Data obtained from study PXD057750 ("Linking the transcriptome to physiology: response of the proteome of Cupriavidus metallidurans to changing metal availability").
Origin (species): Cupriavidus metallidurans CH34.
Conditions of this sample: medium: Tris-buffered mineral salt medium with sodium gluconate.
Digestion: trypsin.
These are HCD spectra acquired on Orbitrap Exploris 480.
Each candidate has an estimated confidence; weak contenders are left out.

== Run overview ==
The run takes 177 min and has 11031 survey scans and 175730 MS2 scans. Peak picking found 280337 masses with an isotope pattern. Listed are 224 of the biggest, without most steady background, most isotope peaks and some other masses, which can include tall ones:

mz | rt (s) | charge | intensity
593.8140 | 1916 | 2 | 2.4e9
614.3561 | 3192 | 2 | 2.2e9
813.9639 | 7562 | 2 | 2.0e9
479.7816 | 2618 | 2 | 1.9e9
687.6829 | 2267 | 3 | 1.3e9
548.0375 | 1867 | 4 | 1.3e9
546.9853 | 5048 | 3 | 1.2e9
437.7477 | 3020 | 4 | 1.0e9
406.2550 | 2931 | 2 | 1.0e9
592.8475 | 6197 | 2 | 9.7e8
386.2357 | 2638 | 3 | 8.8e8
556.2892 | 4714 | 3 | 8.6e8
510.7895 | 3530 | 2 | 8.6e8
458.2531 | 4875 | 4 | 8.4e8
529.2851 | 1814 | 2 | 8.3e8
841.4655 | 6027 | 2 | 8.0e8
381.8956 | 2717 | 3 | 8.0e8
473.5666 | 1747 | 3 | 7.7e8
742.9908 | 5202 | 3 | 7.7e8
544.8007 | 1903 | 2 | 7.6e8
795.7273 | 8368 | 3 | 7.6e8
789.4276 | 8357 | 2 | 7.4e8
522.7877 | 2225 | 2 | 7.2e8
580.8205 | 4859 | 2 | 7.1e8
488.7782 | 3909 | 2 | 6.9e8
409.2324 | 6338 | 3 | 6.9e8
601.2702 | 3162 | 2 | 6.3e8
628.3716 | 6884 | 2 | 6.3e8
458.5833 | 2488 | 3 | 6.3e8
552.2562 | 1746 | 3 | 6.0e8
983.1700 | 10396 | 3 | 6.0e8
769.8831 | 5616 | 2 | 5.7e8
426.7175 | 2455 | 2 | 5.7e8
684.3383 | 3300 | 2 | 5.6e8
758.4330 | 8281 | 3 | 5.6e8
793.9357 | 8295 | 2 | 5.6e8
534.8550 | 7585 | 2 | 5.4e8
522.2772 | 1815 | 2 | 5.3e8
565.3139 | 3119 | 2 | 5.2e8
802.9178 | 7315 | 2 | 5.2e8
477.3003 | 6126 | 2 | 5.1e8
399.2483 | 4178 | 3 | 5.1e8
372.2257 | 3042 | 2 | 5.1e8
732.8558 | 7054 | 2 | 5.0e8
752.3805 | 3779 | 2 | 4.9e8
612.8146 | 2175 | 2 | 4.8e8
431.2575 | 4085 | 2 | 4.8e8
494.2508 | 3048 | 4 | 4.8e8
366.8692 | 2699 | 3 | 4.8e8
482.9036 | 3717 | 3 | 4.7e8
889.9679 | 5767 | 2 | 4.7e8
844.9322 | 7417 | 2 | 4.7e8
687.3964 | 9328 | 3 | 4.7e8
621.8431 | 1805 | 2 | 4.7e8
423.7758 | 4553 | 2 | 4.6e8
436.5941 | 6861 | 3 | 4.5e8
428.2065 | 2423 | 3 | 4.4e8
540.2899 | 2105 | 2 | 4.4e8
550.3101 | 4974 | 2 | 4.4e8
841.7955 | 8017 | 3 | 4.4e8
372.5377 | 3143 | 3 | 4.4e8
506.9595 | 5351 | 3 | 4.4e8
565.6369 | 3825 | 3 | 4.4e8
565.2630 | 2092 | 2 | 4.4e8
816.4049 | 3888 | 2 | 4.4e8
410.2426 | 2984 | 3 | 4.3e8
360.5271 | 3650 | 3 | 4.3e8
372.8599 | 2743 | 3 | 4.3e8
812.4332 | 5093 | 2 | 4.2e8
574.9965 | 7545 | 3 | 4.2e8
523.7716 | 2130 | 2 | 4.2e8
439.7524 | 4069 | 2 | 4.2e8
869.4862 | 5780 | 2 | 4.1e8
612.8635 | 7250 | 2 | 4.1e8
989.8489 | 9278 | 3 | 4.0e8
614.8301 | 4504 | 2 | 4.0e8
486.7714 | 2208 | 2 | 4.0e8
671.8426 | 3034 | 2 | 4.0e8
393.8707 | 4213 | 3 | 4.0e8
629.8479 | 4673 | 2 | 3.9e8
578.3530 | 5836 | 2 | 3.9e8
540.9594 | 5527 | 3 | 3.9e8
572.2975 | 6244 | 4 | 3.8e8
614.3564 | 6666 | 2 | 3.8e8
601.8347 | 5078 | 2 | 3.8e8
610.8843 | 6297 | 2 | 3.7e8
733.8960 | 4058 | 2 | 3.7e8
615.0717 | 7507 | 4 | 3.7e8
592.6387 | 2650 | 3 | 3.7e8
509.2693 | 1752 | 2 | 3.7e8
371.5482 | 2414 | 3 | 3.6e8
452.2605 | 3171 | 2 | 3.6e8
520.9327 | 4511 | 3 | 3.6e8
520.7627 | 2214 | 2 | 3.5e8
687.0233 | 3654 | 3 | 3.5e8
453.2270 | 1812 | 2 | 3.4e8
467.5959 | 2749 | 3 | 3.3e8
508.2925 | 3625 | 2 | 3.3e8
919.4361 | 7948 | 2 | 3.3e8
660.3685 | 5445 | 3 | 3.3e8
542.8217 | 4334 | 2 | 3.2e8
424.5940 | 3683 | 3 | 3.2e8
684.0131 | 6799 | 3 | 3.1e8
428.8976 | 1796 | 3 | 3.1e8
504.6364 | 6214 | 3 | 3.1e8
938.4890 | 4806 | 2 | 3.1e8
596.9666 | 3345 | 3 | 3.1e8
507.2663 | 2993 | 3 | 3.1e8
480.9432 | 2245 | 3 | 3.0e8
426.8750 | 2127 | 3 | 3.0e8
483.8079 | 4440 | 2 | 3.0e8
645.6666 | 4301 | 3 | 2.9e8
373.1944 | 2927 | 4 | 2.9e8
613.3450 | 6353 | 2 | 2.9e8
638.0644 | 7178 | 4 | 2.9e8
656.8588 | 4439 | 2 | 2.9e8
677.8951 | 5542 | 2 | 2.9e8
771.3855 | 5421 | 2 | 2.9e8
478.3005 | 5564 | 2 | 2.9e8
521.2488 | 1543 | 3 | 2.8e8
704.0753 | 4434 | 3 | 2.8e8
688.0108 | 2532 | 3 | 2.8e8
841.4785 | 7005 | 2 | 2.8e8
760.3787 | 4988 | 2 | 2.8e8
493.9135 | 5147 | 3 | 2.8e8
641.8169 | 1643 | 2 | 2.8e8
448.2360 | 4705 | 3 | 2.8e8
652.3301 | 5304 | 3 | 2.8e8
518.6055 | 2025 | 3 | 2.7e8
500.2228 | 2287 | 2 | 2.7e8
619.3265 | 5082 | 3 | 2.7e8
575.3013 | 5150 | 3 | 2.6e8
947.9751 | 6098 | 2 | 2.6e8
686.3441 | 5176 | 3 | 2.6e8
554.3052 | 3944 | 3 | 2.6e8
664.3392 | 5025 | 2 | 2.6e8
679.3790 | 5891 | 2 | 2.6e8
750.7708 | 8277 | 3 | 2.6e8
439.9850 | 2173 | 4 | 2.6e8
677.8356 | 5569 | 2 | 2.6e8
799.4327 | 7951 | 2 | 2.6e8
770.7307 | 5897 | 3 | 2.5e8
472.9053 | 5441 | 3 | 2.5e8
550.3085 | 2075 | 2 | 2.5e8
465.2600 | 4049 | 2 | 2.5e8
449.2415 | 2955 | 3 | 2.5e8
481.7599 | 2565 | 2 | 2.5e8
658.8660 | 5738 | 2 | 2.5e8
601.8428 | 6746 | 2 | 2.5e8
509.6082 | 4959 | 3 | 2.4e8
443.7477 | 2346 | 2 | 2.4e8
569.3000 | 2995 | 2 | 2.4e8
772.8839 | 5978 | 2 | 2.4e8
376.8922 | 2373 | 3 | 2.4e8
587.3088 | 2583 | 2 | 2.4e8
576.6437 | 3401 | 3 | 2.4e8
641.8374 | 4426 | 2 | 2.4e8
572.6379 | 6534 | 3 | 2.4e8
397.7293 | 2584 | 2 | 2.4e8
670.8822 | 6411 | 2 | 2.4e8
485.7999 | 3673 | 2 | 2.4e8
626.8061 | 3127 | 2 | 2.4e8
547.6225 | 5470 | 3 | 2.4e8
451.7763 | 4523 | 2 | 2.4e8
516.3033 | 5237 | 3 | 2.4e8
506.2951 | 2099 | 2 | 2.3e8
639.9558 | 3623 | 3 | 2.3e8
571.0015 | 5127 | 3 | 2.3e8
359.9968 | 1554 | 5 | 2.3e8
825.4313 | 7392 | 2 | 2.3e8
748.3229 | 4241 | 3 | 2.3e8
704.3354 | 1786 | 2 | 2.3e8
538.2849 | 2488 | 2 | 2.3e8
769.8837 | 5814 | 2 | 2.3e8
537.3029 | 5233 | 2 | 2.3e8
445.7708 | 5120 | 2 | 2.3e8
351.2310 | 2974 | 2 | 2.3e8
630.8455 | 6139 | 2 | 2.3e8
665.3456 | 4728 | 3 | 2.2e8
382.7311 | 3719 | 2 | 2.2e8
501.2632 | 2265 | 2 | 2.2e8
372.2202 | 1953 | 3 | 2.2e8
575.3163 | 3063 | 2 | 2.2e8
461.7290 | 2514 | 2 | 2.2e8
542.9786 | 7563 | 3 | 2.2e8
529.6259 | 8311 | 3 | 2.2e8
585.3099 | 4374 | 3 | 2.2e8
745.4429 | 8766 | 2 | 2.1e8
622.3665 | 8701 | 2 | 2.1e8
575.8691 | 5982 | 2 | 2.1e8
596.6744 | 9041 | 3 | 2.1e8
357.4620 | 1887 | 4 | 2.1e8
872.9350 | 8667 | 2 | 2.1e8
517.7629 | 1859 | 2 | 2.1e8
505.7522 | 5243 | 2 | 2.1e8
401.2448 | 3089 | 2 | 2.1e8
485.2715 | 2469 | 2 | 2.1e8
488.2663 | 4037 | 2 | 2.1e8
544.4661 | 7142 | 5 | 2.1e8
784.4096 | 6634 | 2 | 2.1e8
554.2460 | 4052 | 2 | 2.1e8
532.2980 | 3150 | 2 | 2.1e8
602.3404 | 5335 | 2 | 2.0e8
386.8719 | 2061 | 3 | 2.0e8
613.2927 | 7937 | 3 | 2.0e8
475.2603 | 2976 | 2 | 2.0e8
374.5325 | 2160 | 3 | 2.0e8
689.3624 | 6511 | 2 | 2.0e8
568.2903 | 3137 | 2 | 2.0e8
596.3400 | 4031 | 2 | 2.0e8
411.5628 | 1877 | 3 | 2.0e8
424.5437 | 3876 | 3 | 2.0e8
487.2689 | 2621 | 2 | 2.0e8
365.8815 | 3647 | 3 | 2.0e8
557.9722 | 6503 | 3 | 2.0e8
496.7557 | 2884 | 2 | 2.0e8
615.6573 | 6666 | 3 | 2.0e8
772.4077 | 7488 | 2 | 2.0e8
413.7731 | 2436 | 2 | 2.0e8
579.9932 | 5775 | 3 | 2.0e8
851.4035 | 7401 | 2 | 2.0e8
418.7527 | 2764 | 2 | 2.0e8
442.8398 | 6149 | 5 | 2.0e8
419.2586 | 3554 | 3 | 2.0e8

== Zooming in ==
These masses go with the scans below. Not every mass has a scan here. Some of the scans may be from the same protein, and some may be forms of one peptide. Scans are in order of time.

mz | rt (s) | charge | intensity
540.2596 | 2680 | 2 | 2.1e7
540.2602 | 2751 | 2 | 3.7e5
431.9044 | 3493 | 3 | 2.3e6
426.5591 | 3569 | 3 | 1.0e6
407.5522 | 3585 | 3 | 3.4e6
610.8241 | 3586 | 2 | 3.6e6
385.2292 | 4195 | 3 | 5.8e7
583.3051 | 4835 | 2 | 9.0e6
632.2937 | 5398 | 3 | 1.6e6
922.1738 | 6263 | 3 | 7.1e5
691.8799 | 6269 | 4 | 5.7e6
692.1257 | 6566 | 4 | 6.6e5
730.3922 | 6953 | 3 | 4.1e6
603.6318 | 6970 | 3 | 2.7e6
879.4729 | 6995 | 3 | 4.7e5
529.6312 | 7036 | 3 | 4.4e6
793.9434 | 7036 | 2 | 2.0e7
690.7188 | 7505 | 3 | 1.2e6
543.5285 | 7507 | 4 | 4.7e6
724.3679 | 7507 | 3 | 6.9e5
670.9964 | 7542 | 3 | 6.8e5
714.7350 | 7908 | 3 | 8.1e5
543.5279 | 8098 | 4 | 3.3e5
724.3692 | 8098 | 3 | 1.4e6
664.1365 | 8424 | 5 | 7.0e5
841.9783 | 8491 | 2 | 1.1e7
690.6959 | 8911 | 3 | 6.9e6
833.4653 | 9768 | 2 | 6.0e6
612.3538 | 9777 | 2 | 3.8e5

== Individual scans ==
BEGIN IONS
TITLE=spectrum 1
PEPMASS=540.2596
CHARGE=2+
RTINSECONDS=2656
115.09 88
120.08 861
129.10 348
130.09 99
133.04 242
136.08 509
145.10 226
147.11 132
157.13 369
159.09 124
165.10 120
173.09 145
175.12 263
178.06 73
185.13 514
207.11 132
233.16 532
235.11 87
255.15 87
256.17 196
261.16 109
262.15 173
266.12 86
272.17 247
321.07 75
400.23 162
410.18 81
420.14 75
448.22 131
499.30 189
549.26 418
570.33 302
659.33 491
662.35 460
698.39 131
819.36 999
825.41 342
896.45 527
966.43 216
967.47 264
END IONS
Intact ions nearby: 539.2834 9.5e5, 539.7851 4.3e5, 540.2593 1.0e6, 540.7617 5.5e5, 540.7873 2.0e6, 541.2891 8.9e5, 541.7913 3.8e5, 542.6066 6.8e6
Labelled peaks: 175.12: y1, 272.17: y2, 400.23: y3, 499.30: y4, 659.33: y5, 819.36: y6, 410.18: y6(2+), 966.43: y7, 261.16: b2, 255.15: y2-17, 233.16: a2, 420.14: int. C(+57.02)C(+57.02)V, 120.08: immonium F, 133.04: immonium C(cam)
Plausible peptides:
- LFC(+57.02)C(+57.02)VQPR (0.99)
Source protein: Pantothenate synthetase (panC, Q1LJM9)
Likely also present: LAAYLTGESR/2 at m/z 540.79, with 185.13: b2, 256.17: b3, 262.15: y2, 448.22: y4, 549.26: y5, 662.35: y6, 825.41: y7, 896.45: y8

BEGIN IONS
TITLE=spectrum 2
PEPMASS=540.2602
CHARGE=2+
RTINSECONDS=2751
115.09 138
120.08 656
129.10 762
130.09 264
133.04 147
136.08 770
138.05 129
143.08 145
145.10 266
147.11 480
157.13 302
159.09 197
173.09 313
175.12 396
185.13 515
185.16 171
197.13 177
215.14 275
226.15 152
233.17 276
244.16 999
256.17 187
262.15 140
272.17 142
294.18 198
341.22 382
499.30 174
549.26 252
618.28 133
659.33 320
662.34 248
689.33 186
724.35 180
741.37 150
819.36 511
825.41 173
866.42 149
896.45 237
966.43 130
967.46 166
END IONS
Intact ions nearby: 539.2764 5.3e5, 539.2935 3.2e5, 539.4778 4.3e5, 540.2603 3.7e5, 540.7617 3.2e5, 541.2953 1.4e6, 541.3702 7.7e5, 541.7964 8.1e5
The same precursor as scan 1, but 2 min later. Recurring here: scan 1's y1, y2, y4, y5, y6 and y7.
Labelled peaks: 175.12: y1, 272.17: y2, 499.30: y4, 659.33: y5, 819.36: y6, 966.43: y7, 233.17: a2, 120.08: immonium F, 133.04: immonium C(cam)
Plausible peptides:
- LFC(+57.02)C(+57.02)VQPR (0.99)
Source protein: Pantothenate synthetase (panC, Q1LJM9)

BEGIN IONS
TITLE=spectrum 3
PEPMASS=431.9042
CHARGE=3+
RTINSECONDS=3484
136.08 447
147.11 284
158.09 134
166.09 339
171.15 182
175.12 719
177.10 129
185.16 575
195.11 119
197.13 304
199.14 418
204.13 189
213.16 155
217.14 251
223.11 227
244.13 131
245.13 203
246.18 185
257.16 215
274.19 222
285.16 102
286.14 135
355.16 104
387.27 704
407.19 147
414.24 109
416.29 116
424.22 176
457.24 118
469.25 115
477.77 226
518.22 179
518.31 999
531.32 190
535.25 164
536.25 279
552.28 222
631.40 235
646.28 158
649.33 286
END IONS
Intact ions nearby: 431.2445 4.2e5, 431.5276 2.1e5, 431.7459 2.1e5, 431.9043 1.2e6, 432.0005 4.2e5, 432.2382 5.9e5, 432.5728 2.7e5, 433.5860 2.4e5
Labelled peaks: 175.12: y1, 274.19: y2, 387.27: y3, 518.31: y4, 631.40: y5, 244.13: b2, 407.19: b3, 535.25: b4, 158.09: y1-17, 257.16: y2-17, 518.22: b4-17, 646.28: b5-17, 185.16: int. IV-28, 213.16: int. IV, 217.14: int. LM-28, 245.13: int. LM, 136.08: immonium Y
Plausible peptides:
- KDYQQLMIVR (0.99)
Source protein: Pantothenate synthetase (panC, Q1LJM9)

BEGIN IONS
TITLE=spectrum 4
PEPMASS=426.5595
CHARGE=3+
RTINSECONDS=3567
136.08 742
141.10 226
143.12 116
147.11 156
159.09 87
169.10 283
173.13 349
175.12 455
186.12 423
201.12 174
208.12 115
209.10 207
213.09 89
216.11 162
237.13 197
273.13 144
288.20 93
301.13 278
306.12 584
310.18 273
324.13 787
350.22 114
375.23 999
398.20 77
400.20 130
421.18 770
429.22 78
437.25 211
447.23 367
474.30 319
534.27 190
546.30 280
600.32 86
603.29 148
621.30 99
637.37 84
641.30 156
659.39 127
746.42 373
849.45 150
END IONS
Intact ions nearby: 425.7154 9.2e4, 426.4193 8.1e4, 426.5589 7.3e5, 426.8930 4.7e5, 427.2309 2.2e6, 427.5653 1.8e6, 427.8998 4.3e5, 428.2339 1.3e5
Labelled peaks: 175.12: y1, 288.20: y2, 375.23: y3, 474.30: y4, 849.45: y7, 429.22: b3, 641.30: b5, 216.11: a2, 398.20: int. K(+57.02)PD, 136.08: immonium Y, 159.09: immonium W
Plausible peptides:
- GWK(+57.02)PDYVSIR (0.35)
- (+57.02)-GWKPDYVSIR (0.25)
Source protein: Pantothenate synthetase (panC, Q1LJM9), if the peptide is right

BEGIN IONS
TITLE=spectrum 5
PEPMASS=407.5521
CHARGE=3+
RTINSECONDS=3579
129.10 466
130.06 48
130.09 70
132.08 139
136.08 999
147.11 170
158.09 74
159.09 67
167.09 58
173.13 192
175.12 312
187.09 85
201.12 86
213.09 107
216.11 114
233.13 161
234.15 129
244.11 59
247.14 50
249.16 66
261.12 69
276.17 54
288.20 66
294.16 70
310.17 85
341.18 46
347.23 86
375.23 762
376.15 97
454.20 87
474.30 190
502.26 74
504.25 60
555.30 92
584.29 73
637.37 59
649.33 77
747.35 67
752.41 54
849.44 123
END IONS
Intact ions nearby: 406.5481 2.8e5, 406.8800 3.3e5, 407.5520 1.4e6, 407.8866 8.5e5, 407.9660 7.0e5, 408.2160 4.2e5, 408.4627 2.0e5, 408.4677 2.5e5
Labelled peaks: 175.12: y1, 288.20: y2, 375.23: y3, 474.30: y4, 637.37: y5, 849.44: y7, 244.11: b2, 584.29: b5, 747.35: b6, 158.09: y1-17, 216.11: a2, 173.13: int. SI-28, 201.12: int. SI, 213.09: int. PD, 341.18: int. KPD, 376.15: int. PDY, 504.25: int. KPDY, 136.08: immonium Y, 159.09: immonium W
Plausible peptides:
- GWKPDYVSIR (0.99)
Source protein: Pantothenate synthetase (panC, Q1LJM9)

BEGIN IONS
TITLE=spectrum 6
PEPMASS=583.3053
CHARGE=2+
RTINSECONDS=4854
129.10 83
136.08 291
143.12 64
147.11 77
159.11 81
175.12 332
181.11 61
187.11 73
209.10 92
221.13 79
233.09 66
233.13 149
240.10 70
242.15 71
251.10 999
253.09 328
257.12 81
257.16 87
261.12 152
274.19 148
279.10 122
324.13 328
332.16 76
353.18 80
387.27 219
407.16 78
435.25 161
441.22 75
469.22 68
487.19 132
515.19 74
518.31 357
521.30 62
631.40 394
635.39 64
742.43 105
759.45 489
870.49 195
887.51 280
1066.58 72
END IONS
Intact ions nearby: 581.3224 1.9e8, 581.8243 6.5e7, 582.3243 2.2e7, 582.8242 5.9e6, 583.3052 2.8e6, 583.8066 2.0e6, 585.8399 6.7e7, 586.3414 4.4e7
Relative to scan 3, this peptide measures about 128.09 Da lighter. The peaks in common include that scan's y1, y2, y3, y4 and y5. Shifted by that mass: scan 3's b3 to 279.10 (b2 here), b4 to 407.16 (b3 here).
Labelled peaks: 175.12: y1, 274.19: y2, 387.27: y3, 518.31: y4, 631.40: y5, 759.45: y6, 887.51: y7, 279.10: b2, 407.16: b3, 257.16: y2-17, 742.43: y6-17, 870.49: y7-17, 251.10: a2, 242.15: int. QL, 257.12: int. QQ, 136.08: immonium Y
Plausible peptides:
- DYQQLMIVR (0.99)
Source protein: Pantothenate synthetase (panC, Q1LJM9)

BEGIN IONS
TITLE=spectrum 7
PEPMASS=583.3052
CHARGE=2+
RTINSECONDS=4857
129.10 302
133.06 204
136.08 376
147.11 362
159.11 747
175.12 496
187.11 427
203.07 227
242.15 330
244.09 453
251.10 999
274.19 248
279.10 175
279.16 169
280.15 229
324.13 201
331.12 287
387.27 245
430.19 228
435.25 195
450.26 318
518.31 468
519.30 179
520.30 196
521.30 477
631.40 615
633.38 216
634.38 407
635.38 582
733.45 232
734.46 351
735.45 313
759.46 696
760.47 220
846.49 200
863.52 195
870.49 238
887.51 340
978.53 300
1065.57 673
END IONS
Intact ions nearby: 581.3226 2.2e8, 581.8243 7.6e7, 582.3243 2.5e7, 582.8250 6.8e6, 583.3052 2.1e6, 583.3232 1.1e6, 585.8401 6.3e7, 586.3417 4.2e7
The same precursor as scan 6 and at about the same time. Shared peaks include that scan's b2, y1, y2, y3, y4, y5, y6 and y7.
Labelled peaks: 175.12: y1, 274.19: y2, 387.27: y3, 518.31: y4, 631.40: y5, 759.46: y6, 887.51: y7, 279.10: b2, 870.49: y7-17, 251.10: a2, 136.08: immonium Y
Plausible peptides:
- DYQQLMIVR (0.99)
Source protein: Pantothenate synthetase (panC, Q1LJM9)

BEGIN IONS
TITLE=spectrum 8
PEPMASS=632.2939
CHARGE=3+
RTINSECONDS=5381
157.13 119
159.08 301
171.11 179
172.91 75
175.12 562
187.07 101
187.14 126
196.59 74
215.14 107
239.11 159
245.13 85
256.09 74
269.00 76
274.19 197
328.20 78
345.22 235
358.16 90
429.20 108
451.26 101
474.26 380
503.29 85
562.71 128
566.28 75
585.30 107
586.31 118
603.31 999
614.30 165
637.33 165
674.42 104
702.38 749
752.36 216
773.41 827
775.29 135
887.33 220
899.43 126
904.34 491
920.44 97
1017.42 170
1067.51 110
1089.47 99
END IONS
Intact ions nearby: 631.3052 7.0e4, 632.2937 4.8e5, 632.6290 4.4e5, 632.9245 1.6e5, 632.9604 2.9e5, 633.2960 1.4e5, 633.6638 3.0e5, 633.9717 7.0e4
Labelled peaks: none made
Plausible peptides: none found

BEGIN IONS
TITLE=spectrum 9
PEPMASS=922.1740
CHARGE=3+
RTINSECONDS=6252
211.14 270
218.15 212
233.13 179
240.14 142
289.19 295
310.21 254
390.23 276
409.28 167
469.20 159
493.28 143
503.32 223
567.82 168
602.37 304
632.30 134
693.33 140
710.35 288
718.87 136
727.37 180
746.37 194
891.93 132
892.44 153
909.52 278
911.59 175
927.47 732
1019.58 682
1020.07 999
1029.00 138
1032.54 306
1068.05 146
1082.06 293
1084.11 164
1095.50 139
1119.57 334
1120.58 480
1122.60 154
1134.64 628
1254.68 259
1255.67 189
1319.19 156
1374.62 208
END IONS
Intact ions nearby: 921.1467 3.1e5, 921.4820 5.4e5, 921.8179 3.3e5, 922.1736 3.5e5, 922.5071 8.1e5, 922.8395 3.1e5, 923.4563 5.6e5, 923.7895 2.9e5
Labelled peaks: 218.15: y2, 289.19: y3, 390.23: y4, 503.32: y5, 911.59: y9, 1019.58: y20(2+), 1254.68: y24(2+), 727.37: b6, 718.87: b12(2+), 927.47: b17(2+), 1032.54: b19(2+), 1082.06: b20(2+), 240.14: b2-17, 469.20: b4-17, 710.35: b6-17, 1122.60: b21-18(2+), 211.14: int. PL, 310.21: int. PLV, 409.28: int. PLVV, 1020.07: y20(2+) isotope
Plausible peptides:
- KQDNLQPPTREEFAAGAPLVVLTAAK (0.90)
Source protein: Pantothenate synthetase (panC, Q1LJM9)

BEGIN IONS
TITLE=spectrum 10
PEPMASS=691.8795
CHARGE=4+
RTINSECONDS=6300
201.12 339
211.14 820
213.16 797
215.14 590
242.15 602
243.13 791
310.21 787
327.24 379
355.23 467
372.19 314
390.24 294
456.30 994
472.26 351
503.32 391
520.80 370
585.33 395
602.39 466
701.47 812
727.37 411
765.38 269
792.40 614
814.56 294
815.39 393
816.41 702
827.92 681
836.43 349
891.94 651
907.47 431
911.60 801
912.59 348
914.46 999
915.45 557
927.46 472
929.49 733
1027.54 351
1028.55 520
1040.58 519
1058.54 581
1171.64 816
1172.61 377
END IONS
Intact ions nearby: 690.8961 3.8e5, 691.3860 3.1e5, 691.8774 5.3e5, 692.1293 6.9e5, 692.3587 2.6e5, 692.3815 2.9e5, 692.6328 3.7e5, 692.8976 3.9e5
Same neutral mass as scan 9, at another charge. Shared peaks include that scan's b6, b17(2+), y4, y5 and y9.
Labelled peaks: 390.24: y4, 503.32: y5, 602.39: y6, 911.60: y9, 456.30: y9(2+), 372.19: b3, 727.37: b6, 792.40: b13(2+), 827.92: b14(2+), 891.94: b16(2+), 927.46: b17(2+), 201.12: y2-17, 310.21: int. PLV
Plausible peptides:
- KQDNLQPPTREEFAAGAPLVVLTAAK (0.90)
Source protein: Pantothenate synthetase (panC, Q1LJM9)

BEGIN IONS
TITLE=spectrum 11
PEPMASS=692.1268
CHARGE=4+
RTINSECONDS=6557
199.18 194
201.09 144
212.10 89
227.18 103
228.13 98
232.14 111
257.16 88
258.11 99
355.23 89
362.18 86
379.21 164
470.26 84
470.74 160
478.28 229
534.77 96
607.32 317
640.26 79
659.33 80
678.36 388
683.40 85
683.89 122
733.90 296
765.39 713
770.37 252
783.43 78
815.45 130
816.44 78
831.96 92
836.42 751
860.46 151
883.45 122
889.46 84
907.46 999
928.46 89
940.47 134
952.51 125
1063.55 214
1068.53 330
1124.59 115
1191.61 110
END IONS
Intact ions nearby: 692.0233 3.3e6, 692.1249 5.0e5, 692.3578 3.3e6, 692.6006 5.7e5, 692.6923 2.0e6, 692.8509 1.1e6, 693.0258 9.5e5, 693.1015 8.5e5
Labelled peaks: none made
Plausible peptides: no peptide assigned

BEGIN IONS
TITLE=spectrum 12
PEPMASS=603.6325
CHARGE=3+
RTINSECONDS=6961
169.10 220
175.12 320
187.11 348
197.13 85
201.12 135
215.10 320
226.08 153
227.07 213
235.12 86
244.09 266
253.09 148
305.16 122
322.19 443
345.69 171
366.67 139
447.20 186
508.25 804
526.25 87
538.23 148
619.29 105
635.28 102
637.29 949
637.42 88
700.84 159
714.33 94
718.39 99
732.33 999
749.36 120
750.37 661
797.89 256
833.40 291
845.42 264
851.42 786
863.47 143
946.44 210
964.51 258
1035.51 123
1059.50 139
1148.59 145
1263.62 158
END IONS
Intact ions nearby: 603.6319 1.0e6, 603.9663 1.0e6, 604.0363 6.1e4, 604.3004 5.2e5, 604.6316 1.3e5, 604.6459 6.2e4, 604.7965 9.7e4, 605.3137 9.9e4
Labelled peaks: 175.12: y1, 322.19: y2, 508.25: y4, 637.29: y5, 750.37: y6, 863.47: y7, 1035.51: y9, 1148.59: y10, 1263.62: y11, 700.84: y12(2+), 749.36: y13(2+), 797.89: y14(2+), 215.10: b2, 946.44: b9, 1059.50: b10, 305.16: y2-17, 619.29: y5-18, 187.11: a2, 235.12: int. PH, 253.09: int. HD, 447.20: int. DPPH, 635.28: int. PHDLGD
Plausible peptides:
- VDPPHDLGDILEGEFR (0.99)
Source protein: Pantothenate synthetase (panC, Q1LJM9)

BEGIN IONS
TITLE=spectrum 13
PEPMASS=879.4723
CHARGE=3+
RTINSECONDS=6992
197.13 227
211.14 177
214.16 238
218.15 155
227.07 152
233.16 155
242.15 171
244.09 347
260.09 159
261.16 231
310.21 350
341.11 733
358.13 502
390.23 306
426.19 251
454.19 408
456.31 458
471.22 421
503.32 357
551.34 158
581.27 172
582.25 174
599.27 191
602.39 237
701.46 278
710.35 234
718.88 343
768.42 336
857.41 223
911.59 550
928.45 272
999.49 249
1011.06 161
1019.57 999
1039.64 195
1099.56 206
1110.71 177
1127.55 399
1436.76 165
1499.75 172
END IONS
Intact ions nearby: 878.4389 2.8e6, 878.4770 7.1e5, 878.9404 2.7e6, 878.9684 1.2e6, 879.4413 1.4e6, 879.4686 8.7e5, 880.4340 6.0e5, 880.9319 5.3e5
Against scan 10, this peptide measures about 128.09 Da lighter. The peaks in common include scan 10's y4, y5, y6, y9 and y9(2+). Shifted by that mass: that scan's b3 to 244.09 (b2 here), b6 to 599.27 (b5 here).
Labelled peaks: 218.15: y2, 390.23: y4, 503.32: y5, 602.39: y6, 701.46: y7, 911.59: y9, 456.31: y9(2+), 1039.64: y11, 1110.71: y12, 1019.57: y20(2+), 244.09: b2, 358.13: b3, 471.22: b4, 599.27: b5, 1011.06: y20-17(2+), 227.07: b2-17, 341.11: b3-17, 454.19: b4-17, 581.27: b5-18, 582.25: b5-17, 211.14: int. PL, 310.21: int. PLV, 710.35: int. PPTREE
Plausible peptides:
- QDNLQPPTREEFAAGAPLVVLTAAK (0.99)
Source protein: Pantothenate synthetase (panC, Q1LJM9)

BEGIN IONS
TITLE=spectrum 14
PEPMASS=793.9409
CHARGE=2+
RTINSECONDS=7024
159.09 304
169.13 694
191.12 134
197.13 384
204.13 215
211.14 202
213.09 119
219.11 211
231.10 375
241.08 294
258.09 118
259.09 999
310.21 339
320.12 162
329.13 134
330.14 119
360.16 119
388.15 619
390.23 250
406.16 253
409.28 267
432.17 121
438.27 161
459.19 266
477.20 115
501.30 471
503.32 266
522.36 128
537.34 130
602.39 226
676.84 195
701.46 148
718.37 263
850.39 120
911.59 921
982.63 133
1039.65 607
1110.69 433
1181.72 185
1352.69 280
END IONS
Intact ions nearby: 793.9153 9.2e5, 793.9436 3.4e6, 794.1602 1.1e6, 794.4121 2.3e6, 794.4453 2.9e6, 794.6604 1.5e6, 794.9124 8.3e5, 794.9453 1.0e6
Against scan 13, this peptide measures about 1049.53 Da lighter. Recurring here: scan 13's y4, y5, y6, y7, y9, y11 and y12.
Labelled peaks: 390.23: y4, 503.32: y5, 602.39: y6, 701.46: y7, 911.59: y9, 982.63: y10, 1039.65: y11, 1110.69: y12, 1181.72: y13, 259.09: b2, 406.16: b3, 477.20: b4, 241.08: b2-18, 388.15: b3-18, 459.19: b4-18, 231.10: a2, 191.12: int. FA-28, 211.14: int. PL, 219.11: int. FA, 310.21: int. PLV, 409.28: int. PLVV, 522.36: int. PLVVL
Plausible peptides:
- EEFAAGAPLVVLTAAK (0.99)
Source protein: Pantothenate synthetase (panC, Q1LJM9)

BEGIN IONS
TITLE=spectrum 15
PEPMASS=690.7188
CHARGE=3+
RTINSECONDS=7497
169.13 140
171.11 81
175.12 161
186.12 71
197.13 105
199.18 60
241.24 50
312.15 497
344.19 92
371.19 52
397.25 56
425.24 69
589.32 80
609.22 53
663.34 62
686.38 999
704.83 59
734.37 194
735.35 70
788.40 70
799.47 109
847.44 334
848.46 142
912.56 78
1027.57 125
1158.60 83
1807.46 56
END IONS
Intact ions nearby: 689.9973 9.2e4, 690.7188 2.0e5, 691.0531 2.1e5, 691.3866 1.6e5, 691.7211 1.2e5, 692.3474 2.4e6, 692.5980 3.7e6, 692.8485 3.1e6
Labelled peaks: 175.12: y1, 589.32: y5, 686.38: y6, 799.47: y7, 912.56: y8, 1027.57: y9, 663.34: b5, 734.37: b6, 847.44: b7, 1158.60: b10, 186.12: y3-18(2+), 169.13: int. PV-28, 197.13: int. PV, 312.15: int. PVD, 425.24: int. LPVD
Plausible peptides:
- MAK(+57.02)QFALPVDIIPAETIR (0.45)
- (+57.02)-MAKQFALPVDIIPAETIR (0.25)
Source protein: Pantothenate synthetase (panC, Q1LJM9), if the peptide is right

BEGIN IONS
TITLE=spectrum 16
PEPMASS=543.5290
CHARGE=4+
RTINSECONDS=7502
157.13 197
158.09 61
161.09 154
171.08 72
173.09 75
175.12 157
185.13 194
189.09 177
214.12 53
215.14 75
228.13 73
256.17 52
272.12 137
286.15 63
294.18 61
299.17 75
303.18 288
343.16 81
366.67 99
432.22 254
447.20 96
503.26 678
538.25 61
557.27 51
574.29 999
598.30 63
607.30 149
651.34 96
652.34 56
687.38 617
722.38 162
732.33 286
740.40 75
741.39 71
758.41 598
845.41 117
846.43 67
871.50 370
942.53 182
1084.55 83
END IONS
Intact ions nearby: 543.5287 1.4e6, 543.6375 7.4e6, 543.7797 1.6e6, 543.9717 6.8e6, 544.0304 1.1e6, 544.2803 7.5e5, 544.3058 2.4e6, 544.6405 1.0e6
Labelled peaks: 294.18: y2, 1084.55: y9, 607.30: y10(2+), 447.20: b4, 732.33: b7, 366.67: b7(2+), 845.41: b8, 598.30: y10-18(2+)
Plausible peptides:
- PPHDLGDILEGEFRPGFFK (0.90)
Source protein: Pantothenate synthetase (panC, Q1LJM9)

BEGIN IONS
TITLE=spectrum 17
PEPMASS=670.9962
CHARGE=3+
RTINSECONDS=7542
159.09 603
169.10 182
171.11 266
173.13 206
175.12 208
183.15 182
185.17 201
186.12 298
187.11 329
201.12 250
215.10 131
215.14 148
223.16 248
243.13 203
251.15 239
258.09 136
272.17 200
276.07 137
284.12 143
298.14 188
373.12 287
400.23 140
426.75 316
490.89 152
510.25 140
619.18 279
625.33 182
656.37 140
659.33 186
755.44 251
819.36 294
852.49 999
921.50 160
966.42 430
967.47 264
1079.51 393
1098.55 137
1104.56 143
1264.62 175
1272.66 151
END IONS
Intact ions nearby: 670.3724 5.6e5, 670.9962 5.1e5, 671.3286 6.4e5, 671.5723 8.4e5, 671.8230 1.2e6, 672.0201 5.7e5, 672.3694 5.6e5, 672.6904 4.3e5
Relative to scan 2, this peptide measures about 931.46 Da heavier. The peaks in common include scan 2's y1, y2, y5, y6 and y7.
Labelled peaks: 175.12: y1, 272.17: y2, 400.23: y3, 659.33: y5, 819.36: y6, 966.42: y7, 1079.51: y8, 1264.62: y9
Plausible peptides:
- GVC(+57.02)TVVMK(+57.02)LFC(+57.02)C(+57.02)VQPR (0.75)
- (+57.02)-GVC(+57.02)TVVMKLFC(+57.02)C(+57.02)VQPR (0.10)
Source protein: Pantothenate synthetase (panC, Q1LJM9)

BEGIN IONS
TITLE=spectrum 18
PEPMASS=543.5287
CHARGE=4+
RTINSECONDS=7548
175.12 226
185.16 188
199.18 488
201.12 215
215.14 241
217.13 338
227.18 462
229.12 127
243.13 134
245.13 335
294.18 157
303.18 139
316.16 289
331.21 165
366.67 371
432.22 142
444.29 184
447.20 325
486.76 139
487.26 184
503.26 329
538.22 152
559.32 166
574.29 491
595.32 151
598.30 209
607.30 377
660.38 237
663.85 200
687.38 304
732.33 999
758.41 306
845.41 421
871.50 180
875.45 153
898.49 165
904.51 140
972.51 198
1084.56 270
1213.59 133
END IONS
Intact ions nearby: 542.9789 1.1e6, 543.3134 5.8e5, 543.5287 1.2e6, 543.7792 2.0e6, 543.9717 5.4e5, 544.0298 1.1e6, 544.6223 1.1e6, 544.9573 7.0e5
Same precursor as scan 16. Recurring here: that scan's b4, b7, b7(2+), b8, y2, y9 and y10(2+).
Labelled peaks: 294.18: y2, 595.32: y5, 898.49: y7, 1084.56: y9, 1213.59: y10, 607.30: y10(2+), 663.85: y11(2+), 447.20: b4, 732.33: b7, 366.67: b7(2+), 845.41: b8, 598.30: y10-18(2+)
Plausible peptides:
- PPHDLGDILEGEFRPGFFK (0.90)
Source protein: Pantothenate synthetase (panC, Q1LJM9)

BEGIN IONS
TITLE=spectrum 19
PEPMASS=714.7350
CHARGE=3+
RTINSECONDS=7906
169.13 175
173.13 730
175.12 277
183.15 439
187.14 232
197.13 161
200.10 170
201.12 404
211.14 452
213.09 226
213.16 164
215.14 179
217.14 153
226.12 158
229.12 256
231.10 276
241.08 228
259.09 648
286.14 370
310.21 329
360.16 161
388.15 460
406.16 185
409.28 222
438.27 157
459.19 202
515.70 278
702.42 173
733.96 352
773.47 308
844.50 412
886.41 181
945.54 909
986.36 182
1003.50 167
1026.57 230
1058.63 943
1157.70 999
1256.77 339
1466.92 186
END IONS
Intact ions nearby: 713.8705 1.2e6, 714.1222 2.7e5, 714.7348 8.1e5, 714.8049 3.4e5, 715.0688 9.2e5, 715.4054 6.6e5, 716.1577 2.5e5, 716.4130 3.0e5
Compared with scan 14, the neutral mass is about 555.32 Da heavier. The peaks in common include that scan's b2 and b3. Shifted by that mass: scan 14's y4 to 945.54 (y9 here), y5 to 1058.63 (y10 here), y6 to 1157.70 (y11 here), y7 to 1256.77 (y12 here), y9 to 1466.92 (y14 here).
Labelled peaks: 175.12: y1, 702.42: y6, 773.47: y7, 844.50: y8, 945.54: y9, 1058.63: y10, 1157.70: y11, 1256.77: y12, 1466.92: y14, 733.96: y14(2+), 259.09: b2, 406.16: b3, 241.08: b2-18, 388.15: b3-18, 459.19: b4-18, 231.10: a2, 183.15: int. PL-28, 187.14: int. LT-28, 197.13: int. LT-18, 200.10: int. AAG, 211.14: int. PL, 213.16: int. LV, 215.14: int. LT, 226.12: int. GAP, 310.21: int. PLV, 409.28: int. PLVV
Plausible peptides:
- EEFAAGAPLVVLTAAK(+57.02)LGATR (0.70)
Source protein: Pantothenate synthetase (panC, Q1LJM9), if the peptide is right

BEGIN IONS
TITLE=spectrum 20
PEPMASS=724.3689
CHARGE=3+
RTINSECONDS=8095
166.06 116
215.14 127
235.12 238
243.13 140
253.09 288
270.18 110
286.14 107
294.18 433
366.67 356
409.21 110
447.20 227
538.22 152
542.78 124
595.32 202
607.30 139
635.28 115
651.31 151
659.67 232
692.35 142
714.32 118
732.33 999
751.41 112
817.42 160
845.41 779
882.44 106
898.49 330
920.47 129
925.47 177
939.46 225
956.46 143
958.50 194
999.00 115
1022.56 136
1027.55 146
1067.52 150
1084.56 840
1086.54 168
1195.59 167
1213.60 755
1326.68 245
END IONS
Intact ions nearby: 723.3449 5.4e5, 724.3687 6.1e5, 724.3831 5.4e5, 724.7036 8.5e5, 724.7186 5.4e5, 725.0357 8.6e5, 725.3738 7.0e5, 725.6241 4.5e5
Same neutral mass as scan 18, at another charge, but 9 min later. Recurring here: that scan's b7(2+), b8, y2, y5, y7, y9, y10 and y10(2+).
Labelled peaks: 294.18: y2, 595.32: y5, 898.49: y7, 1084.56: y9, 542.78: y9(2+), 1213.60: y10, 607.30: y10(2+), 1326.68: y11, 920.47: y16(2+), 659.67: y17(3+), 447.20: b4, 732.33: b7, 366.67: b7(2+), 845.41: b8, 958.50: b9, 939.46: b17(2+), 1195.59: y10-18, 714.32: b7-18, 817.42: a8, 215.14: int. LE-28, 235.12: int. PH, 243.13: int. LE, 253.09: int. HD, 286.14: int. DLG, 635.28: int. PHDLGD
Plausible peptides:
- PPHDLGDILEGEFRPGFFK (0.99)
Source protein: Pantothenate synthetase (panC, Q1LJM9)

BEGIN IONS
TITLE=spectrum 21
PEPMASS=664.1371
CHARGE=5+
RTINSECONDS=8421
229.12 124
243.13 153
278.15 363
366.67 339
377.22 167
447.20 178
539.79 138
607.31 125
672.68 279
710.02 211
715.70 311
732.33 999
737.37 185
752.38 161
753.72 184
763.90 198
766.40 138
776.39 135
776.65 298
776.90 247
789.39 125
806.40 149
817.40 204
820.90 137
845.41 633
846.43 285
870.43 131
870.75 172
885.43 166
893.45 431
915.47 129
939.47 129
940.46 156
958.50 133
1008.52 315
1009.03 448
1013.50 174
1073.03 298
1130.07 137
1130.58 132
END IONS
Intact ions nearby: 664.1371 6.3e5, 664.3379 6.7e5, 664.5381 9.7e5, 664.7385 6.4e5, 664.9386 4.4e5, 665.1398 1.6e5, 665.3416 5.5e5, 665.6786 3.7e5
Labelled peaks: 278.15: y2, 377.22: y3, 737.37: y6, 893.45: y8, 539.79: y9(2+), 763.90: y13(2+), 915.47: y15(2+), 1008.52: y17(2+), 672.68: y17(3+), 1073.03: y18(2+), 715.70: y18(3+), 447.20: int. DPPH
Plausible peptides:
- VDPPHDLGDILEGEFRPGFFK(+57.02)GVC(+57.02)TVVMK (0.40)
Source protein: Pantothenate synthetase (panC, Q1LJM9), if the peptide is right

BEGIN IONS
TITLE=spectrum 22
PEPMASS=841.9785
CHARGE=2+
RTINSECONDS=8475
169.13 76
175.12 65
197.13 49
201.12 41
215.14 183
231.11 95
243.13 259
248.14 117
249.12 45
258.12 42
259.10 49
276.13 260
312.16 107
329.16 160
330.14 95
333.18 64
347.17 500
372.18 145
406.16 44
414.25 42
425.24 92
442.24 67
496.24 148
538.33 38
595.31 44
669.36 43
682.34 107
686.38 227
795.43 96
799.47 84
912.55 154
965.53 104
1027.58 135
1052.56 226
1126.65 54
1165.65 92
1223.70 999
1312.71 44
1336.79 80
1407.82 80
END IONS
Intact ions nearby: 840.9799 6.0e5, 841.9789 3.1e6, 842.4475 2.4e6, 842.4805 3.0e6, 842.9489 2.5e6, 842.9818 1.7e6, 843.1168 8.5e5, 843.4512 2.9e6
Labelled peaks: 175.12: y1, 686.38: y6, 799.47: y7, 912.55: y8, 1027.58: y9, 1126.65: y10, 1223.70: y11, 1336.79: y12, 1407.82: y13, 276.13: b2, 347.17: b3, 669.36: y6-17, 259.10: b2-17, 329.16: b3-18, 330.14: b3-17, 442.24: b4-18, 248.14: a2, 169.13: int. PV-28, 197.13: int. PV, 215.14: int. TI, 312.16: int. PVD, 425.24: int. LPVD, 538.33: int. PVDII
Plausible peptides:
- QFALPVDIIPAETIR (0.99)
Source protein: Pantothenate synthetase (panC, Q1LJM9)
Likely also present: LEEFLSGILSVYGEK/2 at m/z 842.45, with 243.13: b2, 333.18: y3, 372.18: b3, 496.24: y4, 595.31: y5, 682.34: y6, 795.43: y7, 965.53: y9, 1052.56: y10, 1165.65: y11, 1312.71: y12

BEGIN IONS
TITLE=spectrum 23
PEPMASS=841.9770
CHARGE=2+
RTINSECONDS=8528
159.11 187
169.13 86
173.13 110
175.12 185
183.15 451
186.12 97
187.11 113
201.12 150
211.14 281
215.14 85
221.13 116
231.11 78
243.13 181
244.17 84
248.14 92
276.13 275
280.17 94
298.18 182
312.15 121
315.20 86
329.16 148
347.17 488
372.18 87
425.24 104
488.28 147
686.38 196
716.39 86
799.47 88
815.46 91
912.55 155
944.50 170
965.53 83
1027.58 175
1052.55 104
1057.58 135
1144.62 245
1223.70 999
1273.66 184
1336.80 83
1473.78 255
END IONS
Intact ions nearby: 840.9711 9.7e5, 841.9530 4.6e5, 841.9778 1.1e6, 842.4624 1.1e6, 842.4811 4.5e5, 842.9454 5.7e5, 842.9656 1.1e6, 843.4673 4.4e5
The same precursor as scan 22. Shared peaks include that scan's b3, y1, y6, y7, y8, y9, y11 and y12.
Labelled peaks: 175.12: y1, 686.38: y6, 799.47: y7, 912.55: y8, 1027.58: y9, 1223.70: y11, 1336.80: y12, 276.13: b2, 347.17: b3, 329.16: b3-18, 248.14: a2, 183.15: int. LP-28, 211.14: int. LP, 215.14: int. TI, 312.15: int. PVD, 425.24: int. LPVD
Plausible peptides:
- QFALPVDIIPAETIR (0.99)
Source protein: Pantothenate synthetase (panC, Q1LJM9)

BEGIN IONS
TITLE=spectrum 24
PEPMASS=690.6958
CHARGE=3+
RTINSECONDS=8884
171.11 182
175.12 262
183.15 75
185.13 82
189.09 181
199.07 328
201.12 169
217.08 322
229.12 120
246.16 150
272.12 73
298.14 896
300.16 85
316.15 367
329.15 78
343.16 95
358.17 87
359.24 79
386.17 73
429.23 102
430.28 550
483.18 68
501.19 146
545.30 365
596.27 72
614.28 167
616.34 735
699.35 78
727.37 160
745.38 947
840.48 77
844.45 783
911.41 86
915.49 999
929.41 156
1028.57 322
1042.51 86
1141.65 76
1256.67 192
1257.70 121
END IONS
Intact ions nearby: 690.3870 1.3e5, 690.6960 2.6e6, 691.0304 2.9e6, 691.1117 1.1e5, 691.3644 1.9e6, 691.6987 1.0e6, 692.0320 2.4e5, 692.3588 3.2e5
Labelled peaks: 175.12: y1, 246.16: y2, 359.24: y3, 430.28: y4, 545.30: y5, 616.34: y6, 745.38: y7, 844.45: y8, 915.49: y9, 1028.57: y10, 1141.65: y11, 1256.67: y12, 217.08: b2, 316.15: b3, 429.23: b4, 929.41: b10, 1042.51: b11, 727.37: y7-18, 199.07: b2-18, 298.14: b3-18, 911.41: b10-18, 189.09: a2, 171.11: int. LG, 185.13: int. LA, 201.12: int. TV, 272.12: int. DGV, 300.16: int. AVE, 329.15: int. GDGV, 343.16: int. LGGD
Plausible peptides:
- DTVLGGDGVDLLAVEADALAR (0.99)
Source protein: Pantothenate synthetase (panC, Q1LJM9)

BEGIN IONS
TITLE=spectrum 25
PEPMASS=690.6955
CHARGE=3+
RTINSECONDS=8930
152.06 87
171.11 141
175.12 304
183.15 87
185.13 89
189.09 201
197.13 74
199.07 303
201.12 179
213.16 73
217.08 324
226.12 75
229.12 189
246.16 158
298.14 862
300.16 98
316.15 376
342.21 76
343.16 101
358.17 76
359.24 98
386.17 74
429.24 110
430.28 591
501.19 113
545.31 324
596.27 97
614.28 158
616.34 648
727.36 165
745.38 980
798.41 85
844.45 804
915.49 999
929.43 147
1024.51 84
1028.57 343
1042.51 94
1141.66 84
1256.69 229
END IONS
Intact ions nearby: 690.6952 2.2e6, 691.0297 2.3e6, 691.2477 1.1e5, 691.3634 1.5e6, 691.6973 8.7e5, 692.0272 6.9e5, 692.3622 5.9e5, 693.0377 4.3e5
Same precursor as scan 24. Recurring here: that scan's y5, y6, y7, y8, y9, y10, y11 and y12.
Labelled peaks: 175.12: y1, 246.16: y2, 359.24: y3, 430.28: y4, 545.31: y5, 616.34: y6, 745.38: y7, 844.45: y8, 915.49: y9, 1028.57: y10, 1141.66: y11, 1256.69: y12, 217.08: b2, 316.15: b3, 429.24: b4, 929.43: b10, 1042.51: b11, 199.07: b2-18, 298.14: b3-18, 189.09: a2, 171.11: int. LG, 185.13: int. LA, 201.12: int. TV, 213.16: int. VL, 229.12: int. DL, 300.16: int. AVE, 343.16: int. LGGD
Plausible peptides:
- DTVLGGDGVDLLAVEADALAR (0.99)
Source protein: Pantothenate synthetase (panC, Q1LJM9)

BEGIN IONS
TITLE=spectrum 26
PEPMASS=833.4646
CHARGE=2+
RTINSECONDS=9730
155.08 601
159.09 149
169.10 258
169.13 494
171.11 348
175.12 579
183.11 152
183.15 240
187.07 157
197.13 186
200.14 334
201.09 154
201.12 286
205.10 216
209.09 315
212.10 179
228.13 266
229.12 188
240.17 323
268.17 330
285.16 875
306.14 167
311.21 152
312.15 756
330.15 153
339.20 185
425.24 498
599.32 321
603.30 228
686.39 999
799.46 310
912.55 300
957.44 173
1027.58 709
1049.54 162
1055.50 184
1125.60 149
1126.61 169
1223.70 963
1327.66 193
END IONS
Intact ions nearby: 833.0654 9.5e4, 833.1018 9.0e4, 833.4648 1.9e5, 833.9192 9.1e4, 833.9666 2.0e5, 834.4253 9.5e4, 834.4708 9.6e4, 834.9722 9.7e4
Compared with scan 23, the neutral mass is about 17.02 Da lighter. Shared peaks include that scan's y1, y6, y7, y8, y9 and y11. Shifted by that mass: that scan's b3 to 330.15.
Labelled peaks: 175.12: y1, 686.39: y6, 799.46: y7, 912.55: y8, 1027.58: y9, 1223.70: y11, 330.15: b3, 312.15: int. PVD, 425.24: int. LPVD
Plausible peptides:
- (-17.03)-QFALPVDIIPAETIR (0.99)
Source protein: Pantothenate synthetase (panC, Q1LJM9)

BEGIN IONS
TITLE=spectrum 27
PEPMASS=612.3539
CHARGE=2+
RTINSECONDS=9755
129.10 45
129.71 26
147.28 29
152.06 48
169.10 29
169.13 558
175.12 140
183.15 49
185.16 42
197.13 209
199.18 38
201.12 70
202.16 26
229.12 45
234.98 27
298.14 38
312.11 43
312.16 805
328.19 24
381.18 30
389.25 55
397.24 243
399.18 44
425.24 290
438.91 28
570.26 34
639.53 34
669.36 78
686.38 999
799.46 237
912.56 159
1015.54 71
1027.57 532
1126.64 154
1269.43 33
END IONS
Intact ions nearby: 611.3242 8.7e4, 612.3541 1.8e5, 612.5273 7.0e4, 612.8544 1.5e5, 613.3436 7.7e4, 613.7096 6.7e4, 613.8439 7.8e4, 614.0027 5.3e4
Against scan 23, this peptide measures about 459.25 Da lighter. Shared peaks include that scan's y1, y6, y7, y8 and y9.
Labelled peaks: 175.12: y1, 389.25: y3, 686.38: y6, 799.46: y7, 912.56: y8, 1027.57: y9, 1126.64: y10, 197.13: b2, 312.16: b3, 425.24: b4, 669.36: y6-17, 169.13: a2, 397.24: a4, 169.10: int. PA, 201.12: int. DI-28, 229.12: int. DI, 298.14: int. PAE, 328.19: int. VDI, 399.18: int. PAET
Plausible peptides:
- PVDIIPAETIR (0.99)
Source protein: Pantothenate synthetase (panC, Q1LJM9)

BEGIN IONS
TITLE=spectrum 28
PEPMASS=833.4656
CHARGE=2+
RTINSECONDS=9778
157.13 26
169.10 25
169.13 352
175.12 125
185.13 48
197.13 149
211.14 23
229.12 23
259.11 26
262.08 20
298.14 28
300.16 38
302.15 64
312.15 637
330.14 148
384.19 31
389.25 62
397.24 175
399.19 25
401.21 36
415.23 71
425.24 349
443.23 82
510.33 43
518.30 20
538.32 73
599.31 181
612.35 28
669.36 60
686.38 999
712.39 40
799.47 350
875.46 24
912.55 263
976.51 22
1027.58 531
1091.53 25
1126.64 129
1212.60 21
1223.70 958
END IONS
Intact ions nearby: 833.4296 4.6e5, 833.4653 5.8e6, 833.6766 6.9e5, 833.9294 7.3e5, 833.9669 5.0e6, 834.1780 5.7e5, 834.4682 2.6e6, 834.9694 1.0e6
Same precursor as scan 26. Recurring here: scan 26's b3, y1, y6, y7, y8, y9 and y11.
Labelled peaks: 175.12: y1, 389.25: y3, 518.30: y4, 686.38: y6, 799.47: y7, 912.55: y8, 1027.58: y9, 1126.64: y10, 1223.70: y11, 612.35: y11(2+), 259.11: b2, 330.14: b3, 443.23: b4, 669.36: y6-17, 302.15: a3, 415.23: a4, 169.10: int. PA, 169.13: int. PV-28, 197.13: int. PV, 211.14: int. LP, 229.12: int. DI, 298.14: int. PAE, 312.15: int. PVD, 399.19: int. PAET, 425.24: int. LPVD, 538.32: int. PVDII
Plausible peptides:
- (-17.03)-QFALPVDIIPAETIR (0.99)
Source protein: Pantothenate synthetase (panC, Q1LJM9)
Likely also present: LALEGDKGELGEVAIM(+15.99)NLADALDTYIPTPER/4 at m/z 833.43, with 185.13: b2, 401.21: y3, 599.31: y5, 875.46: y7, 976.51: y8, 1091.53: y9

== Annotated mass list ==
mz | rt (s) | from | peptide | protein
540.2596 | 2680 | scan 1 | LFC(+57.02)C(+57.02)VQPR | panC
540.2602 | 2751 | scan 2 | LFC(+57.02)C(+57.02)VQPR | panC
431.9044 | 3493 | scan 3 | KDYQQLMIVR | panC
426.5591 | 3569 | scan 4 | GWK(+57.02)PDYVSIR (only a guess) | panC, if the peptide is right
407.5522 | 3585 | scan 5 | GWKPDYVSIR | panC
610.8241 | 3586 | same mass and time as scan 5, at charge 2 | GWKPDYVSIR | panC
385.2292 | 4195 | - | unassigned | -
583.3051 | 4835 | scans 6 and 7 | DYQQLMIVR | panC
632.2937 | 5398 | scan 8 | unassigned | -
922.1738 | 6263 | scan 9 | KQDNLQPPTREEFAAGAPLVVLTAAK | panC
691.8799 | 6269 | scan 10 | KQDNLQPPTREEFAAGAPLVVLTAAK | panC
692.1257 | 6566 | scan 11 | unassigned | -
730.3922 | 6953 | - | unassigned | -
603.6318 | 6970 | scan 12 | VDPPHDLGDILEGEFR | panC
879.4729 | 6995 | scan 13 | QDNLQPPTREEFAAGAPLVVLTAAK | panC
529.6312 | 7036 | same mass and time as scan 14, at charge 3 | EEFAAGAPLVVLTAAK | panC
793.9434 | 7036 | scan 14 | EEFAAGAPLVVLTAAK | panC
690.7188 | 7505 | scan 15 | MAK(+57.02)QFALPVDIIPAETIR (only a guess) | panC, if the peptide is right
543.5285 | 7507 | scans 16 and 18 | PPHDLGDILEGEFRPGFFK | panC
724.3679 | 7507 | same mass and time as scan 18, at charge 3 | PPHDLGDILEGEFRPGFFK | panC
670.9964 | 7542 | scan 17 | GVC(+57.02)TVVMK(+57.02)LFC(+57.02)C(+57.02)VQPR (site uncertain) | panC
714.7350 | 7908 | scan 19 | EEFAAGAPLVVLTAAK(+57.02)LGATR (uncertain) | panC, if the peptide is right
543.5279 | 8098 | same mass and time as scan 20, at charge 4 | PPHDLGDILEGEFRPGFFK | panC
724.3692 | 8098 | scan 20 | PPHDLGDILEGEFRPGFFK | panC
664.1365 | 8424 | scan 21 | VDPPHDLGDILEGEFRPGFFK(+57.02)GVC(+57.02)TVVMK (only a guess) | panC, if the peptide is right
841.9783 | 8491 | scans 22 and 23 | QFALPVDIIPAETIR | panC
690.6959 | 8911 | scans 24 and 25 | DTVLGGDGVDLLAVEADALAR | panC
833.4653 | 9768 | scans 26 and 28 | (-17.03)-QFALPVDIIPAETIR | panC
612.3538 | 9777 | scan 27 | PVDIIPAETIR | panC

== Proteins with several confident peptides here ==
- Scans 1, 2, 3, 5, 6, 7, 9, 10, 12, 13, 14, 16, 17, 18, 20, 22, 23, 24, 25, 26, 27 and 28: 13 peptides of Pantothenate synthetase (panC, Q1LJM9). These scans cover residues 103-139, 146-155, 160-174, 208-228 and 233-268 of its 280 residues. Scans 4, 15, 19 and 21 may belong here too.